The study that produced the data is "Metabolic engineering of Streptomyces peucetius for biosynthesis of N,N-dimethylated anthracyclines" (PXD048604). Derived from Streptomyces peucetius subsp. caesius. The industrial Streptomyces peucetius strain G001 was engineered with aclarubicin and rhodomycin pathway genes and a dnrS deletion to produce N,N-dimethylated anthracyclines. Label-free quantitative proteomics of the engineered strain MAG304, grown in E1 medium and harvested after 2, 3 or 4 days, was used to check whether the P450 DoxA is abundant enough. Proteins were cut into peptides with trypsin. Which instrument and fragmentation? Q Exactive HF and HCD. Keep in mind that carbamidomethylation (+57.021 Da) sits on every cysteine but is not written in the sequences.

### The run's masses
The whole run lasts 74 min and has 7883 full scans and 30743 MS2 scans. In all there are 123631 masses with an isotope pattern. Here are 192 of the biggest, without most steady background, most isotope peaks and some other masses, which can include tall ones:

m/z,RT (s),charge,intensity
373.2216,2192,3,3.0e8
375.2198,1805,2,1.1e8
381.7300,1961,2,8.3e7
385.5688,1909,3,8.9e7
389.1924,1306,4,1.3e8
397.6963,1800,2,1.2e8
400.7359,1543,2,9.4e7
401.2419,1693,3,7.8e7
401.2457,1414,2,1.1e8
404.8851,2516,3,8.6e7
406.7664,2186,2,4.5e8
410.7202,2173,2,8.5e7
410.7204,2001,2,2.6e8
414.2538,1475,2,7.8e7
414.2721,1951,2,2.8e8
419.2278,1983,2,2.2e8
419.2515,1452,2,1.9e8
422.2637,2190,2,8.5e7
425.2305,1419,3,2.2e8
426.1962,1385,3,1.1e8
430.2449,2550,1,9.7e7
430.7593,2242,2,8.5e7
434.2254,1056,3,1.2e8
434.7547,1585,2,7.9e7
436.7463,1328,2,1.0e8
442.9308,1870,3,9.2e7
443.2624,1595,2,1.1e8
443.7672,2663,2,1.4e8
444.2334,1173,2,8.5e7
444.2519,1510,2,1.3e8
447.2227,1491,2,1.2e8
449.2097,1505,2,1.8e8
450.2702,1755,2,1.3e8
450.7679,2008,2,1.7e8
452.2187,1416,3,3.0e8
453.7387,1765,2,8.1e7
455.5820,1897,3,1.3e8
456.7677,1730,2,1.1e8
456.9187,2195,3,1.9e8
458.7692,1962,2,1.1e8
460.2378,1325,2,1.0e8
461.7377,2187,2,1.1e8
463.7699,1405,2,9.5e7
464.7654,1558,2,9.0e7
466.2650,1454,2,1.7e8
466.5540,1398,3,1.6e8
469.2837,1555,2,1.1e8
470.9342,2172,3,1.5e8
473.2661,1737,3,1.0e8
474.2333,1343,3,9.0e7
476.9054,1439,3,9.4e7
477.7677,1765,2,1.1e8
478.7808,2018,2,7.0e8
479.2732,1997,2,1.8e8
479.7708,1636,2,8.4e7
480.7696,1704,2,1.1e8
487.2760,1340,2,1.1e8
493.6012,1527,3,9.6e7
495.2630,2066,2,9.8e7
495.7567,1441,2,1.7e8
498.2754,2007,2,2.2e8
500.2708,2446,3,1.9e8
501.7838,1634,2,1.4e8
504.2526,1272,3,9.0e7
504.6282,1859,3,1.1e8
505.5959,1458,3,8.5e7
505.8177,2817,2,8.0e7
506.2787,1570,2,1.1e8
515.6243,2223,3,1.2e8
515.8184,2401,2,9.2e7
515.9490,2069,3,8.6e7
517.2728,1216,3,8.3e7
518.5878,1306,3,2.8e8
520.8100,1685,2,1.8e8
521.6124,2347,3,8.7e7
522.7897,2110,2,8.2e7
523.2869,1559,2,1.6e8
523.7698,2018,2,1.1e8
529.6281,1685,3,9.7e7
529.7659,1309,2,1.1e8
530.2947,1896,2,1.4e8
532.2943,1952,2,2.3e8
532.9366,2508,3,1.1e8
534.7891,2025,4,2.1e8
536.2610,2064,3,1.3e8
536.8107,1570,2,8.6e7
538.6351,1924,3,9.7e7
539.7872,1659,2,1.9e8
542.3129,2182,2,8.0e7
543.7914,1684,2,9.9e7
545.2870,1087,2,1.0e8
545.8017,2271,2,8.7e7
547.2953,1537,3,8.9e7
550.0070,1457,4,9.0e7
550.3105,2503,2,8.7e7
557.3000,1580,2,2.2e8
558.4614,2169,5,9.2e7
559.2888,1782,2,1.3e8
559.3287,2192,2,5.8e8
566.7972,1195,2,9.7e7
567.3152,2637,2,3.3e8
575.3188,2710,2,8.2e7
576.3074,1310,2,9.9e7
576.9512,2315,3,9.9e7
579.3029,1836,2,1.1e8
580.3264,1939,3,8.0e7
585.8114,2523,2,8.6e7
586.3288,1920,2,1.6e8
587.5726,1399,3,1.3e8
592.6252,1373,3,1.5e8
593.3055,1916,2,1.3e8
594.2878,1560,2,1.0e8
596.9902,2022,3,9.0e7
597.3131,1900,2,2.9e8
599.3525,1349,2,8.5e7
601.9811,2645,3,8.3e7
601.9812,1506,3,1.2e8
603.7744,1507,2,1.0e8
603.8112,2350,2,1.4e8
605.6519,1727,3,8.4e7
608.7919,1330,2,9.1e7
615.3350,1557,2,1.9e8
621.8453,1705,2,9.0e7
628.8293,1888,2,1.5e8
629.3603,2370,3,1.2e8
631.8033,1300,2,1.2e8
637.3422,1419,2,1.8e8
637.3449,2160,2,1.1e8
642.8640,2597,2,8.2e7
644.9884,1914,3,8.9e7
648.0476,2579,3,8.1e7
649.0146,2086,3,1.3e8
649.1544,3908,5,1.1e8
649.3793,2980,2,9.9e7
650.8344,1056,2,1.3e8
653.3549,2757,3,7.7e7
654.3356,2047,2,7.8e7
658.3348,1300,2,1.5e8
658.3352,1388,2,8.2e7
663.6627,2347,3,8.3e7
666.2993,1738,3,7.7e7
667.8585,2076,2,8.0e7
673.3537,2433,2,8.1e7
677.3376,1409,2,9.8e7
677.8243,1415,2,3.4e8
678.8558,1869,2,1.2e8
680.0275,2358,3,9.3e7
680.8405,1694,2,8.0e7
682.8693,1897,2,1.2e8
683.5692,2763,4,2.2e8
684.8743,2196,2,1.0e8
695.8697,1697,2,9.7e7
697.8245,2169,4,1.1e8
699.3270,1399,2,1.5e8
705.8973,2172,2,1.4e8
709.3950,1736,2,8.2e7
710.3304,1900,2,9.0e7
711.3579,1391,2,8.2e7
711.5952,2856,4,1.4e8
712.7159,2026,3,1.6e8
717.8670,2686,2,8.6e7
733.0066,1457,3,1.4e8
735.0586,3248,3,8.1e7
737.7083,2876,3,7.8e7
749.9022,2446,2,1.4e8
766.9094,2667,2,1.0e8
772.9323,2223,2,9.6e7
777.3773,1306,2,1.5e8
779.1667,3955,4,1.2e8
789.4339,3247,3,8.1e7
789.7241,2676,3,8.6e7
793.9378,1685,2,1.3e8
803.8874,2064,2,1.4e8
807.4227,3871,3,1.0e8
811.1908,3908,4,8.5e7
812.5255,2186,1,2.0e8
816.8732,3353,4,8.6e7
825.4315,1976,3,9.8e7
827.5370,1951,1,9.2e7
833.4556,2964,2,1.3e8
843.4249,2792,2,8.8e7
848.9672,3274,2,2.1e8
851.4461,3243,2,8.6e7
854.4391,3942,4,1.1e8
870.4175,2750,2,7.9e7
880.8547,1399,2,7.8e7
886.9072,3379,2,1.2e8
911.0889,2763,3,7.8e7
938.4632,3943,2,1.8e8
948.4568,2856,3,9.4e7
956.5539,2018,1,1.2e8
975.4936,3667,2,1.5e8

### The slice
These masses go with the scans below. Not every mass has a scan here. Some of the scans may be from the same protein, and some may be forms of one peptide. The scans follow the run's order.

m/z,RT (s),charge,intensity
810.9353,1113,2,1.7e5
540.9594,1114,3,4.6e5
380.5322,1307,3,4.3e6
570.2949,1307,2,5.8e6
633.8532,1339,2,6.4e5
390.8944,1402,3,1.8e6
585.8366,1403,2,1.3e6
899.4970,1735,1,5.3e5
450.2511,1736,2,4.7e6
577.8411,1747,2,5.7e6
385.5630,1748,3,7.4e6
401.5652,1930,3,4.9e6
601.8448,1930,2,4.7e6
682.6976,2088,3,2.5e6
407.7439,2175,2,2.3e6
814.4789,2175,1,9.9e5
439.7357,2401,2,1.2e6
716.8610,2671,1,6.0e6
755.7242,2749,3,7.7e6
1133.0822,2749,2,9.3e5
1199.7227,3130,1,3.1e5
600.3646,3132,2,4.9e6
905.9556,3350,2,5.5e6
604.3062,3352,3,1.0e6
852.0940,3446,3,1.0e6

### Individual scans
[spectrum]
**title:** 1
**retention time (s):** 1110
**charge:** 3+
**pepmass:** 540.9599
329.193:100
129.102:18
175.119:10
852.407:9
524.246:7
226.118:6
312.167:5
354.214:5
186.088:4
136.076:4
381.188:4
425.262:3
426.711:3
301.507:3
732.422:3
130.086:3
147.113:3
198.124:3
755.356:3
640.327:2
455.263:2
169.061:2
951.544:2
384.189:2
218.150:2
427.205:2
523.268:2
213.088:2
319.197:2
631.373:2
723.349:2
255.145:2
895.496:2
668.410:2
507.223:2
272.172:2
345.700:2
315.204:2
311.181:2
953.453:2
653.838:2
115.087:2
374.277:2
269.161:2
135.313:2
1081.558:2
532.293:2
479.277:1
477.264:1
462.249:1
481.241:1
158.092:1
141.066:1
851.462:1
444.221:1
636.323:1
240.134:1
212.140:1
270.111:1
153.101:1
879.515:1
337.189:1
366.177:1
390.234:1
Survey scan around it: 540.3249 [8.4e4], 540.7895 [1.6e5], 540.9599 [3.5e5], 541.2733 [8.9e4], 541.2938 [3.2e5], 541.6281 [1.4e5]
Assigned peaks: 147.113 = y1+ +K, 218.150 = y2+ +A, 319.197 = y3+ +T, 390.234 = y4+ +A, 477.264 = y5+ +S, 640.327 = y6+ +Y, 755.356 = y7+ +D, 852.407 = y8+ +P, 426.711 = y8++, 953.453 = y9+ +T, 1081.558 = y10+ +K, 653.838 = y12++ +PQ, 315.204 = b3+ +KSV, 668.410 = b6+ +PQK, 129.102 = y1-H2O+, 130.086 = y1-NH3+, 198.124 = b2-H2O+, 136.076 = imm(Y)
Top candidate: KSVPQKTPDYSATAK
How sure: 99%

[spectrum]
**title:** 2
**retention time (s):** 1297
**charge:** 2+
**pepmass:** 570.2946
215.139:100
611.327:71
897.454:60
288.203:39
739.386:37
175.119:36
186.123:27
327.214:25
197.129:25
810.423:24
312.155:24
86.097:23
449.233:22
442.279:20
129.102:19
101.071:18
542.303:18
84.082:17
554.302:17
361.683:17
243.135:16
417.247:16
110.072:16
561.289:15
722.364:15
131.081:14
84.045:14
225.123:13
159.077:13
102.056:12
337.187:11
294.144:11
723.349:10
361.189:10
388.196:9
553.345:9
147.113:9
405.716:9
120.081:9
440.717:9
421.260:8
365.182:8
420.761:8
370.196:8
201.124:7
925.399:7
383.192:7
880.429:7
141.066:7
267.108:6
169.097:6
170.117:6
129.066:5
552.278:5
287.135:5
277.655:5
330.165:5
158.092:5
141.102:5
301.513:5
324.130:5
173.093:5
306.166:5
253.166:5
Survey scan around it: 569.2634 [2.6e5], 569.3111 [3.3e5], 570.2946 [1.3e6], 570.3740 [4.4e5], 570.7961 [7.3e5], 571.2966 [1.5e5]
Assigned peaks: 175.119 = y1+ +R, 288.203 = y2+ +L, 417.247 = y3+ +E, 554.302 = y4+ +H, 611.327 = y5+ +G, 306.166 = y5++, 739.386 = y6+ +Q, 370.196 = y6++, 810.423 = y7+ +A, 405.716 = y7++, 897.454 = y8+ +S, 449.233 = y8++, 243.135 = b2+ +EL, 330.165 = b3+ +S, 723.349 = b7+, 158.092 = y1-NH3+, 722.364 = y6-NH3+, 361.189 = y6-H2O++, 361.683 = y6-NH3++, 880.429 = y8-NH3+, 440.717 = y8-NH3++, 225.123 = b2-H2O+, 312.155 = b3-H2O+, 383.192 = b4-H2O+, 102.056 = a1+, 215.139 = a2+, 561.289 = p-H2O++, 131.081 = int. SA-CO, 141.066 = int. SA-H2O, 159.077 = int. SA, 201.124 = int. LS, 267.108 = int. HE, 287.135 = int. SAQ, 324.130 = int. GHE, 84.045 = imm(E-H2O), 86.097 = imm(L/I), 101.071 = imm(Q), 110.072 = imm(H)
Top candidate: ELSAQGHELR
How sure: 99%
Source protein: SDR family NAD(P)-dependent oxidoreductase (OGH68_34205, A0ABY6IIM6)

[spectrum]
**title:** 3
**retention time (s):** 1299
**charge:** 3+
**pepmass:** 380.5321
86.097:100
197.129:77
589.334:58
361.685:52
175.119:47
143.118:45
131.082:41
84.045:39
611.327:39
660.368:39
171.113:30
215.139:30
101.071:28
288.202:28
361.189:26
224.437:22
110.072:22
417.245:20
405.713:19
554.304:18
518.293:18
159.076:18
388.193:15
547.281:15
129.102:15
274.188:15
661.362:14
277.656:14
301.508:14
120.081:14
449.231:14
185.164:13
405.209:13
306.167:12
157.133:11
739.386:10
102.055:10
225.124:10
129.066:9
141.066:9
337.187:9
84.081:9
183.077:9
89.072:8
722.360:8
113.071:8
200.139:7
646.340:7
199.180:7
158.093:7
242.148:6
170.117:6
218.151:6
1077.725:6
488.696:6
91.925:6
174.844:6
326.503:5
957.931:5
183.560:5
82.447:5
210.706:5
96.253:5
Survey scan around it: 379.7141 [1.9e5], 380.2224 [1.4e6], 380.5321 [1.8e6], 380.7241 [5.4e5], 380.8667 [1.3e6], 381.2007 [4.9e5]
Same neutral mass as scan 2, in a different charge state and at about the same time. Recurring here: scan 2's y2+, y3+, y4+, y5+, y5++, y6+, y7++ and y8++.
Assigned peaks: 175.119 = y1+ +R, 288.202 = y2+ +L, 417.245 = y3+ +E, 554.304 = y4+ +H, 277.656 = y4++, 611.327 = y5+ +G, 306.167 = y5++, 739.386 = y6+ +Q, 405.713 = y7++ +A, 449.231 = y8++ +S, 158.093 = y1-NH3+, 722.360 = y6-NH3+, 361.189 = y6-H2O++, 361.685 = y6-NH3++, 225.124 = b2-H2O+, 102.055 = a1+, 215.139 = a2+, 131.082 = int. SA-CO, 141.066 = int. SA-H2O, 159.076 = int. SA, 84.045 = imm(E-H2O), 86.097 = imm(L/I), 101.071 = imm(Q), 110.072 = imm(H)
Top candidate: ELSAQGHELR
How sure: 99%
Source protein: SDR family NAD(P)-dependent oxidoreductase (OGH68_34205, A0ABY6IIM6)

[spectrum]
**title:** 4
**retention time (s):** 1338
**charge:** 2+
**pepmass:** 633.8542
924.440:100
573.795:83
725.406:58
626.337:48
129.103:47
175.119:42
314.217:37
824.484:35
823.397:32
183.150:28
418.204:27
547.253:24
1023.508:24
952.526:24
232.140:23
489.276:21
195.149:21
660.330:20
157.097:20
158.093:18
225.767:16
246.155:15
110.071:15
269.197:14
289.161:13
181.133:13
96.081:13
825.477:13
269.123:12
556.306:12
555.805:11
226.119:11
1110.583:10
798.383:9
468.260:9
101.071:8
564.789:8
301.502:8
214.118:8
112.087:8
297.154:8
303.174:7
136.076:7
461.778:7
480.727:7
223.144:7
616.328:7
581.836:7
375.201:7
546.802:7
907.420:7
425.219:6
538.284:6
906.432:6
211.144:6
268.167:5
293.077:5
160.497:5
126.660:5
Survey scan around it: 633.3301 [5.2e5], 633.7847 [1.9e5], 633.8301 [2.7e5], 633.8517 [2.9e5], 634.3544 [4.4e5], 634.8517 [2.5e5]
Assigned peaks: 175.119 = y1+ +R, 489.276 = y4+ +SQV, 626.337 = y5+ +H, 725.406 = y6+ +V, 824.484 = y7+ +V, 952.526 = y8+ +Q, 1110.583 = y10+ +GT, 555.805 = y10++, 157.097 = b2+ +GV, 214.118 = b3+ +G, 546.802 = b11++, 158.093 = y1-NH3+, 468.260 = y8-NH3++, 297.154 = b4-H2O+, 425.219 = b5-H2O+, 538.284 = b11-NH3++, 129.103 = a2+, 101.071 = imm(Q), 110.071 = imm(H), 112.087 = imm(R-NH3), 556.306 = y10++ M+1
Top candidate: GVGTQVVHSQVR
How sure: 99%
Source protein: GntR family transcriptional regulator (OGH68_30670, A0ABY6IJ15)

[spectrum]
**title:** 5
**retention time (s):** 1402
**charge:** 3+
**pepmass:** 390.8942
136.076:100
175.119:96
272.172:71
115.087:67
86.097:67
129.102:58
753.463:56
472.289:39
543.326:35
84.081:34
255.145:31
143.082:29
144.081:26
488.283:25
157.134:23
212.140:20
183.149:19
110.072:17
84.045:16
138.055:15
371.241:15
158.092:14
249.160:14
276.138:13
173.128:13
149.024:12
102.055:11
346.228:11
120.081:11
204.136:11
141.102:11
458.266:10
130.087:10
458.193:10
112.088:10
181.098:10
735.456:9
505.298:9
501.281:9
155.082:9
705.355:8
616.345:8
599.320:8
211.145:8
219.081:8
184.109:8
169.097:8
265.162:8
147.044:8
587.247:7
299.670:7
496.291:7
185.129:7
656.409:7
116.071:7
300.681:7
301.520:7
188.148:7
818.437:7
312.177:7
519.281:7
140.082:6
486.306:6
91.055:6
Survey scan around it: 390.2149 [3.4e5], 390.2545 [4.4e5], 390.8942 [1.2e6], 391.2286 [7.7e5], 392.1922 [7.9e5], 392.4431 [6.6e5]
Assigned peaks: 175.119 = y1+ +R, 272.172 = y2+ +P, 371.241 = y3+ +V, 472.289 = y4+ +T, 543.326 = y5+ +A, 656.409 = y6+ +I, 753.463 = y7+ +P, 143.082 = b2+ +AA, 158.092 = y1-NH3+, 255.145 = y2-NH3+, 735.456 = y7-H2O+, 115.087 = a2+, 157.134 = int. IA-CO, 183.149 = int. PI-CO, 185.129 = int. IA, 211.145 = int. PI, 219.081 = int. AM(ox), 276.138 = int. M(ox)K, 84.081 = imm(K-NH3), 86.097 = imm(L/I), 112.088 = imm(R-NH3)
Top candidate: AAM(ox)KPIATVPR
How sure: 99%
Source protein: Chorismate synthase (aroC, A0ABY6I2N3)

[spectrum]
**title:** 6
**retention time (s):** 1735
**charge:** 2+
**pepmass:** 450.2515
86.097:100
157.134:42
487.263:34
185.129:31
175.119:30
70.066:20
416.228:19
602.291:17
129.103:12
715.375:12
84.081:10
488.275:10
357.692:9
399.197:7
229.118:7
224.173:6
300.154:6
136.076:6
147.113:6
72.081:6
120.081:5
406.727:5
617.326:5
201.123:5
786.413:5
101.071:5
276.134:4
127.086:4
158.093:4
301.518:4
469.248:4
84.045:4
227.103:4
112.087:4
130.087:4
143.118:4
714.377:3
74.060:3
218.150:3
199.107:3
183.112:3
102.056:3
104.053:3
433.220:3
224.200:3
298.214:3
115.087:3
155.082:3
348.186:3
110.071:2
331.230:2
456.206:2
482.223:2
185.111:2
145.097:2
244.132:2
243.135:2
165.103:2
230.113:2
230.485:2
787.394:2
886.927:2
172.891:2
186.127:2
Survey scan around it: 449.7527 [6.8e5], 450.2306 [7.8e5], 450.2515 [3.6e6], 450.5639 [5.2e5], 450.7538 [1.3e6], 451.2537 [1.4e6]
Assigned peaks: 175.119 = y1+ +R, 416.228 = y4+ +PGS, 487.263 = y5+ +A, 602.291 = y6+ +D, 715.375 = y7+ +L, 786.413 = y8+ +A, 185.129 = b2+ +IA, 298.214 = b3+ +L, 158.093 = y1-NH3+, 399.197 = y4-NH3+, 469.248 = y5-H2O+, 157.134 = a2+, 127.086 = int. PG-CO, 155.082 = int. PG, 201.123 = int. LD-CO, 229.118 = int. LD, 300.154 = int. ALD, 70.066 = imm(P), 86.097 = imm(L/I), 112.087 = imm(R-NH3)
Top candidate: IALDAPGSR
How sure: 99%

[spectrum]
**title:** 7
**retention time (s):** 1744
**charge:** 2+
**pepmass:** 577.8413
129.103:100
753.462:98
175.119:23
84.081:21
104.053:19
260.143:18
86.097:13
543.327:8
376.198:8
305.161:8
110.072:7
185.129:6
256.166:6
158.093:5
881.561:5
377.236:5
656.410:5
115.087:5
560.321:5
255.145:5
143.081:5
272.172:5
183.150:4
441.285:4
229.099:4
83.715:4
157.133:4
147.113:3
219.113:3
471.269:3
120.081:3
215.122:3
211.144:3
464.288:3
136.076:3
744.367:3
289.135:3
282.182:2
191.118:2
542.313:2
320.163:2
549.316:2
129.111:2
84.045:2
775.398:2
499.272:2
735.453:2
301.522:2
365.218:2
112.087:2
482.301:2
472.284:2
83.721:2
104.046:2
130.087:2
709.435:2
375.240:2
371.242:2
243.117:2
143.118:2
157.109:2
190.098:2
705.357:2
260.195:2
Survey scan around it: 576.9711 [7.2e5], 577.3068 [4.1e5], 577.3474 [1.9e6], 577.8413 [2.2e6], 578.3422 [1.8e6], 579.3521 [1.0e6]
Relative to scan 5, the neutral mass is about 15.99 Da lighter. Recurring here: that scan's b2+, y1+, y2+, y3+, y4+, y5+, y6+ and y7+.
Assigned peaks: 175.119 = y1+ +R, 272.172 = y2+ +P, 371.242 = y3+ +V, 472.284 = y4+ +T, 543.327 = y5+ +A, 656.410 = y6+ +I, 753.462 = y7+ +P, 377.236 = y7++, 881.561 = y8+ +K, 441.285 = y8++, 542.313 = y10++ +AM, 143.081 = b2+ +AA, 499.272 = b5+ +MKP, 157.109 = y1-H2O+, 158.093 = y1-NH3+, 255.145 = y2-NH3+, 735.453 = y7-H2O+, 115.087 = a2+, 157.133 = int. IA-CO, 183.150 = int. PI-CO, 185.129 = int. IA, 211.144 = int. PI, 260.143 = int. MK, 282.182 = int. PIA, 482.301 = int. PIATV, 84.081 = imm(K-NH3), 86.097 = imm(L/I), 104.053 = imm(M), 112.087 = imm(R-NH3)
Top candidate: AAMKPIATVPR
How sure: 99%
Source protein: Chorismate synthase (aroC, A0ABY6I2N3)

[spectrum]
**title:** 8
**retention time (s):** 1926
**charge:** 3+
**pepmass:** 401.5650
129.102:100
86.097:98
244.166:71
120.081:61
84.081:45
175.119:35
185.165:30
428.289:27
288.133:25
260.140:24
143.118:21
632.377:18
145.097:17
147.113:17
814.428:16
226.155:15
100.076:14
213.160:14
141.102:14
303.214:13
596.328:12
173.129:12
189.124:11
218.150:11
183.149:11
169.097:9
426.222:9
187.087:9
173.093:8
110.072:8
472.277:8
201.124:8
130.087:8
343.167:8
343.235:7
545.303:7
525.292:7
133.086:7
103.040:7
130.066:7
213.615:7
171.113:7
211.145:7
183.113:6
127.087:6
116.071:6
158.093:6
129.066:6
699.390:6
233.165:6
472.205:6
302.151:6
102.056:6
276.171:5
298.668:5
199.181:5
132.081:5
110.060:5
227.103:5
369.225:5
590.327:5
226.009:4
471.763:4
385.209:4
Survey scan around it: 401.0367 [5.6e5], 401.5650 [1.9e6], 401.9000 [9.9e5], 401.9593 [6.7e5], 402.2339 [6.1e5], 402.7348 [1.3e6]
Assigned peaks: 147.113 = y1+ +K, 244.166 = y2+ +P, 343.235 = y3+ +V, 472.277 = y4+ +E, 814.428 = y8+, 471.763 = y9++ +K, 545.303 = y10++ +F, 129.102 = y1-H2O+, 130.087 = y1-NH3+, 226.155 = y2-H2O+, 233.165 = a2+, 385.209 = int. GVEV, 84.081 = imm(K-NH3), 86.097 = imm(L/I), 102.056 = imm(E), 120.081 = imm(F)
Top candidate: IFKDAGVEVPK
How sure: 99%

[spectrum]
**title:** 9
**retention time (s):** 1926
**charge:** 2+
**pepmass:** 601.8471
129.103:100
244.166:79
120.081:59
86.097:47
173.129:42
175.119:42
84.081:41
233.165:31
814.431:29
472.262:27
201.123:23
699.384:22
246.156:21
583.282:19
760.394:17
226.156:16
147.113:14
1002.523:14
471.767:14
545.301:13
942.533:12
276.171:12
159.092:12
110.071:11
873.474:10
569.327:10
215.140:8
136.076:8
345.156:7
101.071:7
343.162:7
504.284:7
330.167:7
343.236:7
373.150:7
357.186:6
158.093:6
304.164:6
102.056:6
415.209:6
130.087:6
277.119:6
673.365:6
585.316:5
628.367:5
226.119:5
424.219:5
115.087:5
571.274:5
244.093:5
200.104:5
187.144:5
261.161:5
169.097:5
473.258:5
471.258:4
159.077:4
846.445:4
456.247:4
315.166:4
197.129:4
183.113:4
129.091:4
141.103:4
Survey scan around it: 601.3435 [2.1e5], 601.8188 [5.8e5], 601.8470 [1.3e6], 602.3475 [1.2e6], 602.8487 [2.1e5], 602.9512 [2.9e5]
Same neutral mass as scan 8, in a different charge state and at about the same time. Recurring here: that scan's y1+, y2+, y3+, y8+, y9++ and y10++.
Assigned peaks: 147.113 = y1+ +K, 244.166 = y2+ +P, 343.236 = y3+ +V, 628.367 = y6+ +GVE, 814.431 = y8+ +DA, 942.533 = y9+ +K, 471.767 = y9++, 545.301 = y10++ +F, 261.161 = b2+ +IF, 504.284 = b4+ +KD, 129.103 = y1-H2O+, 130.087 = y1-NH3+, 226.156 = y2-H2O+, 471.258 = b9-H2O++, 233.165 = a2+, 244.093 = int. DAG, 315.166 = int. KDA, 343.162 = int. DAGV, 84.081 = imm(K-NH3), 86.097 = imm(L/I), 102.056 = imm(E), 120.081 = imm(F)
Top candidate: IFKDAGVEVPK
How sure: 99%

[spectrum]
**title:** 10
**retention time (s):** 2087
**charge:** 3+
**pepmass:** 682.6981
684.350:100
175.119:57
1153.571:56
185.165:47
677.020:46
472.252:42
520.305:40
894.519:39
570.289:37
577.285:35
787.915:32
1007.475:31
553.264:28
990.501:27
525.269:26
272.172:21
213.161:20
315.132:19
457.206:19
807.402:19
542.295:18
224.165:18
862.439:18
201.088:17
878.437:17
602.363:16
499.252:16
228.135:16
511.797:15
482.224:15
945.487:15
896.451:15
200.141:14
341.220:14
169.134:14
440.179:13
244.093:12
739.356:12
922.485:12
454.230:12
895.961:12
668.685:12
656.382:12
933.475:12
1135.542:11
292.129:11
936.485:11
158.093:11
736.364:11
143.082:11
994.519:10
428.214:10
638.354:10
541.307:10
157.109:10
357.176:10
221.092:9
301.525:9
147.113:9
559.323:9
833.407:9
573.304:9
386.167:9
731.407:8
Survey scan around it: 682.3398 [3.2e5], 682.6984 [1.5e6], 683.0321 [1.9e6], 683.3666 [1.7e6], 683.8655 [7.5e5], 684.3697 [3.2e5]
Assigned peaks: 175.119 = y1+ +R, 559.323 = y5+, 520.305 = y9++, 787.915 = y14++, 895.961 = y16++ +TD, 945.487 = y17++ +V, 472.252 = b4+, 573.304 = b5+ +T, 736.364 = b6+ +Y, 807.402 = b7+ +A, 878.437 = b8+ +A, 1007.475 = b9+ +E, 1135.542 = b10+ +Q, 936.485 = b17++, 157.109 = y1-H2O+, 158.093 = y1-NH3+, 541.307 = y5-H2O+, 542.295 = y5-NH3+, 894.519 = y8-NH3+, 511.797 = y9-NH3++, 677.020 = p-NH3+++, 454.230 = int. EQPV
Top candidate: RVTDTYAAEQPVRELAAR
How sure: 99%
Probable co-eluting peptide: IVYGAMEGLREK (2+), giving 147.113 = y1+, 213.161 = b2+, 602.363 = y5+, 731.407 = y6+, 990.501 = y9+, 1153.571 = y10+

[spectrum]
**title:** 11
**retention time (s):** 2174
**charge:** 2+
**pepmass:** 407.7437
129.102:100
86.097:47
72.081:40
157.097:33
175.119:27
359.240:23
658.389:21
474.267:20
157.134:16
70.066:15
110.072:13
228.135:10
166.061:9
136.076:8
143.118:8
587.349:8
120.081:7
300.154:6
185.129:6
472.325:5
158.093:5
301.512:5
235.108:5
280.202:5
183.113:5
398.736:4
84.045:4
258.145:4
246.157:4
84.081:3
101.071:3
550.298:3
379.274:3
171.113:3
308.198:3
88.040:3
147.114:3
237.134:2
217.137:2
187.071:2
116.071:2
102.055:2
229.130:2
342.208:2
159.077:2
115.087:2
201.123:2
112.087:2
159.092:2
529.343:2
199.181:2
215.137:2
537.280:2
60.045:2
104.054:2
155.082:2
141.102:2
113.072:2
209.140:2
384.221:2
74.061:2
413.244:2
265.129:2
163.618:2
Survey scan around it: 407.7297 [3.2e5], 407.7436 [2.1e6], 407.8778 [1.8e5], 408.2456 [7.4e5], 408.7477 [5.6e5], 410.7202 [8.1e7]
Assigned peaks: 175.119 = y1+ +R, 246.157 = y2+ +A, 359.240 = y3+ +L, 474.267 = y4+ +D, 587.349 = y5+ +L, 658.389 = y6+ +A, 157.097 = b2+ +GV, 228.135 = b3+ +A, 158.093 = y1-NH3+, 229.130 = y2-NH3+, 129.102 = a2+, 398.736 = p-H2O++, 143.118 = int. VA-CO, 157.134 = int. AL-CO, 171.113 = int. VA, 185.129 = int. AL, 300.154 = int. ALD, 72.081 = imm(V), 86.097 = imm(L/I), 88.040 = imm(D), 112.087 = imm(R-NH3)
Top candidate: GVALDLAR
How sure: 99%
Source protein: SDR family NAD(P)-dependent oxidoreductase (OGH68_34205, A0ABY6IIM6)

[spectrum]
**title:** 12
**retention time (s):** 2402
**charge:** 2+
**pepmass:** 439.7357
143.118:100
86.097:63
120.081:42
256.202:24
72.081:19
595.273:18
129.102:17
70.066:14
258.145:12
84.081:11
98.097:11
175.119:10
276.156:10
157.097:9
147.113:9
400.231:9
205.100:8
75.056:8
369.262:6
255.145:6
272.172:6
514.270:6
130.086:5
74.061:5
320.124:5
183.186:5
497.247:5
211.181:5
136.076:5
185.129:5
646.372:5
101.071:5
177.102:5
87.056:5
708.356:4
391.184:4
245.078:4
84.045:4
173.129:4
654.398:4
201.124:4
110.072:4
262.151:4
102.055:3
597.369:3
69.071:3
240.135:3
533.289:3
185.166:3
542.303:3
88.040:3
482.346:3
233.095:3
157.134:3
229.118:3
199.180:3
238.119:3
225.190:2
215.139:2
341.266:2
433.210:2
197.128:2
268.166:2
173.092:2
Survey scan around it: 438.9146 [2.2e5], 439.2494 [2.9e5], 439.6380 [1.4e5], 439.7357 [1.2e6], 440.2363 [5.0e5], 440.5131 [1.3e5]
Assigned peaks: none
Top candidate: no confident match

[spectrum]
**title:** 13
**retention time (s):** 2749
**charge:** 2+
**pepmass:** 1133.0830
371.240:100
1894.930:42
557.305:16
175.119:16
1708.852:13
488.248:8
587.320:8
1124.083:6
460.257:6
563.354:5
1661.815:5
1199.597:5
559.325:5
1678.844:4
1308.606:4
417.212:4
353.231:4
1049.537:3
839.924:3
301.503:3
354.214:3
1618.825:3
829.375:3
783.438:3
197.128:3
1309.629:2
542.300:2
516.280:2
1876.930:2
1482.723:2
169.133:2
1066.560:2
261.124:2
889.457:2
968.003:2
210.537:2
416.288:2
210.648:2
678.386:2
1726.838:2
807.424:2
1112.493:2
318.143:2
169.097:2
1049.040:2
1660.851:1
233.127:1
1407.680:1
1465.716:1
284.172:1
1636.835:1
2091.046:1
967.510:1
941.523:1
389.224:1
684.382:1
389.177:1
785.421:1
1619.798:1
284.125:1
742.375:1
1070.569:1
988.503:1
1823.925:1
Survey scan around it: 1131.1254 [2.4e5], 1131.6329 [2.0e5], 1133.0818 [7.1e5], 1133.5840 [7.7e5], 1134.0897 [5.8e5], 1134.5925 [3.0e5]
Assigned peaks: 175.119 = y1+ +R, 371.240 = y3+ +PV, 557.305 = y5+ +AD, 785.421 = y7+ +LD, 941.523 = y8+ +R, 1070.569 = y9+ +E, 1199.597 = y10+ +E, 1482.723 = y13+ +PAD, 1678.844 = y15+ +PV, 839.924 = y15++, 889.457 = y16++ +V, 967.510 = y18++ +GV, 1049.040 = y19++ +Y, 169.097 = b2+ +AP, 389.177 = b4+ +YG, 488.248 = b5+ +V, 587.320 = b6+ +V, 684.382 = b7+ +P, 783.438 = b8+ +V, 1066.560 = b11+ +PAD, 1708.852 = b16+, 1894.930 = b18+ +AD, 2091.046 = b20+ +PV, 353.231 = y3-H2O+, 354.214 = y3-NH3+, 1465.716 = y13-NH3+, 1660.851 = y15-H2O+, 1661.815 = y15-NH3+, 1876.930 = b18-H2O+, 460.257 = a5+, 559.325 = a6+, 1124.083 = p-H2O++, 169.133 = int. VP-CO, 197.128 = int. VP, 233.127 = int. PY-CO, 261.124 = int. PY, 284.125 = int. PAD, 318.143 = int. PYG, 417.212 = int. PYGV, 516.280 = int. PYGVV, 968.003 = y18++ M+1, 1049.537 = y19++ M+1
Top candidate: APYGVVPVPADEERLDADPVR
How sure: 99%
Source protein: Chorismate synthase (aroC, A0ABY6I2N3)

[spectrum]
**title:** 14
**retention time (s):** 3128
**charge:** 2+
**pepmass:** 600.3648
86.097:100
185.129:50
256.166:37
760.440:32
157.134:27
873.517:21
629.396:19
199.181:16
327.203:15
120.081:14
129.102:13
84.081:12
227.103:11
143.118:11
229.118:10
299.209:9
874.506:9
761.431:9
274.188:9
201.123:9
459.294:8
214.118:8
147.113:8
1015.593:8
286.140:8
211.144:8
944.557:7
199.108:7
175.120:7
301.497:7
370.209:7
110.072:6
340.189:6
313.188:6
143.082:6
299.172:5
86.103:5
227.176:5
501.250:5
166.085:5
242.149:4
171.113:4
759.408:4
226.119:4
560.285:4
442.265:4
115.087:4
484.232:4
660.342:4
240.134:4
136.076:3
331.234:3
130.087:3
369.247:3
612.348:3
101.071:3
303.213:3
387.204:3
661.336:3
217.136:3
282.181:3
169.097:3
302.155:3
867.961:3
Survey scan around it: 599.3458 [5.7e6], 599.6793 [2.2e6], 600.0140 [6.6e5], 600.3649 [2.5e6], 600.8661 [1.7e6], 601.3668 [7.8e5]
Assigned peaks: 147.113 = y1+ +K, 331.234 = y3+ +AI, 459.294 = y4+ +Q, 629.396 = y6+ +GI, 760.440 = y7+ +M, 873.517 = y8+ +L, 944.557 = y9+ +A, 1015.593 = y10+ +A, 185.129 = b2+ +LA, 256.166 = b3+ +A, 327.203 = b4+ +A, 129.102 = y1-H2O+, 130.087 = y1-NH3+, 442.265 = y4-NH3+, 157.134 = a2+, 299.209 = a4+, 115.087 = int. AA-CO, 143.082 = int. AA, 143.118 = int. GI-CO, 171.113 = int. GI, 214.118 = int. AAA, 242.149 = int. IQ, 299.172 = int. GIQ, 302.155 = int. LMG, 313.188 = int. IQA, 370.209 = int. GIQA, 387.204 = int. AALM, 84.081 = imm(K-NH3), 86.097 = imm(L/I), 101.071 = imm(Q)
Top candidate: LAAALMGIQAIK
How sure: 99%
Source protein: Chorismate synthase (aroC, A0ABY6I2N3)

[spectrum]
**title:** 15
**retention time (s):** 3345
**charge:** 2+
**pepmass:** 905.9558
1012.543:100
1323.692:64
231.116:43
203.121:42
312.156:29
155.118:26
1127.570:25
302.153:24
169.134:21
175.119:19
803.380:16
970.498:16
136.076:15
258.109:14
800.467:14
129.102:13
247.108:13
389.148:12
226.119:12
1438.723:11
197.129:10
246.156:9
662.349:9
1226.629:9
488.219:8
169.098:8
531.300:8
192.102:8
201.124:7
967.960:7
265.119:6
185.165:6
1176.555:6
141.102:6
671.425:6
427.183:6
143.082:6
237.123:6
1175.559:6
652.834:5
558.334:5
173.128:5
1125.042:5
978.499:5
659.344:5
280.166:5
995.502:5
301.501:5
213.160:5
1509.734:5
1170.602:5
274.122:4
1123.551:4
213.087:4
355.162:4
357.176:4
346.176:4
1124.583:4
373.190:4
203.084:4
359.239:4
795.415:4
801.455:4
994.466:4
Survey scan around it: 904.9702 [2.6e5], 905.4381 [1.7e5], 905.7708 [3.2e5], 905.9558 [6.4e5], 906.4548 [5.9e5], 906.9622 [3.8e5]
Assigned peaks: 175.119 = y1+ +R, 246.156 = y2+ +A, 359.239 = y3+ +L, 558.334 = y5+ +AQ, 671.425 = y6+ +L, 800.467 = y7+ +E, 1012.543 = y9+ +PD, 1127.570 = y10+ +D, 1226.629 = y11+ +V, 1323.692 = y12+ +P, 662.349 = y12++, 1438.723 = y13+ +D, 231.116 = b2+ +VM, 302.153 = b3+ +A, 373.190 = b4+ +A, 488.219 = b5+ +D, 203.121 = a2+, 143.082 = int. AA, 169.134 = int. PV-CO, 197.129 = int. PV, 203.084 = int. MA, 213.087 = int. DP, 258.109 = int. AAD, 274.122 = int. MAA, 312.156 = int. DPV, 355.162 = int. AADP, 389.148 = int. MAAD, 427.183 = int. DPVD
Top candidate: VMAADPVDPDELAQLAR
How sure: 99%
Source protein: Chorismate synthase (aroC, A0ABY6I2N3)

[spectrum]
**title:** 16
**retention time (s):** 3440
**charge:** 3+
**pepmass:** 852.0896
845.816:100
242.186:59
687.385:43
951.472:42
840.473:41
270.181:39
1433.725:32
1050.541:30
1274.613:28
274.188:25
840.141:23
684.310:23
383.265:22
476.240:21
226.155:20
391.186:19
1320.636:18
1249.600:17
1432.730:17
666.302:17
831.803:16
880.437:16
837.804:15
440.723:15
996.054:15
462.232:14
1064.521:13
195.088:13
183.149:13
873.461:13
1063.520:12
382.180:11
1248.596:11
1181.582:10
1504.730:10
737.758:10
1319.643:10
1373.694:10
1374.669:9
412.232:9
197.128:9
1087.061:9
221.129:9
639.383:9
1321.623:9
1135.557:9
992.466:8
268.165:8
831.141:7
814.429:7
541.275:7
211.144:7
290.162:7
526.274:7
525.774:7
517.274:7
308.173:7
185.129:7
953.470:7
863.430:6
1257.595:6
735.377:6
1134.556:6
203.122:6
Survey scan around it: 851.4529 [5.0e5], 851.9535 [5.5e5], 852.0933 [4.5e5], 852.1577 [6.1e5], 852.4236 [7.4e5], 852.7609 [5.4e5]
Assigned peaks: 462.232 = y3+ +WEK, 687.385 = y5+ +PK, 873.461 = y6+ +W, 1274.613 = y10+, 1373.694 = y11+ +V, 1504.730 = y12+ +M, 195.088 = b2+ +HG, 308.173 = b3+ +L, 684.310 = b7+, 391.186 = b8++ +P, 880.437 = b9+ +V, 440.723 = b9++, 951.472 = b10+ +A, 476.240 = b10++, 1050.541 = b11+ +V, 525.774 = b11++, 1181.582 = b12+ +M, 1257.595 = y10-NH3+, 1064.521 = y19-H2O++, 290.162 = b3-H2O+, 666.302 = b7-H2O+, 382.180 = b8-H2O++, 268.165 = int. PVA, 270.181 = int. VAV, 412.232 = int. WPK, 541.275 = int. EWPK, 526.274 = b11++ M+1
Top candidate: HGLTMGSPVAVMVGNTEWPKWEK
How sure: 99%
Source protein: Chorismate synthase (aroC, A0ABY6I2N3)

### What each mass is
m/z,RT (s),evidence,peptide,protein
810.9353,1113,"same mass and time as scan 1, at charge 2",KSVPQKTPDYSATAK,-
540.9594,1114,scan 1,KSVPQKTPDYSATAK,-
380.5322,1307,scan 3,ELSAQGHELR,SDR family NAD(P)-dependent oxidoreductase (A0ABY6IIM6)
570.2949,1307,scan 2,ELSAQGHELR,SDR family NAD(P)-dependent oxidoreductase (A0ABY6IIM6)
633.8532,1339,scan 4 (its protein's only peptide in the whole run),GVGTQVVHSQVR,GntR family transcriptional regulator (A0ABY6IJ15) (rests on one peptide)
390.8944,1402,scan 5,AAM(ox)KPIATVPR,aroC
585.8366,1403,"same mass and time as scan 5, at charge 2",AAM(ox)KPIATVPR,aroC
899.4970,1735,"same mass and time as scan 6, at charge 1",IALDAPGSR,-
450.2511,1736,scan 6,IALDAPGSR,-
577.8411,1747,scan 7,AAMKPIATVPR,aroC
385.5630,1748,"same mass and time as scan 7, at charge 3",AAMKPIATVPR,aroC
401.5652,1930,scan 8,IFKDAGVEVPK,-
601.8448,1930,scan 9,IFKDAGVEVPK,-
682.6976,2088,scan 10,RVTDTYAAEQPVRELAAR,-
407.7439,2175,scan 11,GVALDLAR,SDR family NAD(P)-dependent oxidoreductase (A0ABY6IIM6)
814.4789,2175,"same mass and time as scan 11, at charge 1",GVALDLAR,SDR family NAD(P)-dependent oxidoreductase (A0ABY6IIM6)
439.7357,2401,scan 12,no label,-
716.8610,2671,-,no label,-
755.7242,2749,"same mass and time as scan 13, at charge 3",APYGVVPVPADEERLDADPVR,aroC
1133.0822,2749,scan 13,APYGVVPVPADEERLDADPVR,aroC
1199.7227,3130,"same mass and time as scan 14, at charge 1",LAAALMGIQAIK,aroC
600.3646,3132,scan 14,LAAALMGIQAIK,aroC
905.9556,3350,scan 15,VMAADPVDPDELAQLAR,aroC
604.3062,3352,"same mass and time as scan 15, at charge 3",VMAADPVDPDELAQLAR,aroC
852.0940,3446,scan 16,HGLTMGSPVAVMVGNTEWPKWEK,aroC

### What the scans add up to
- Scans 2, 3 and 11: 2 peptides of SDR family NAD(P)-dependent oxidoreductase (OGH68_34205, A0ABY6IIM6). These scans cover residues 18-25 and 102-111 of its 279 residues.
- Scans 5, 7, 13, 14, 15 and 16: 5 peptides of Chorismate synthase (aroC, A0ABY6I2N3). These scans cover residues 67-106, 177-197, 250-261 and 314-324 of its 394 residues.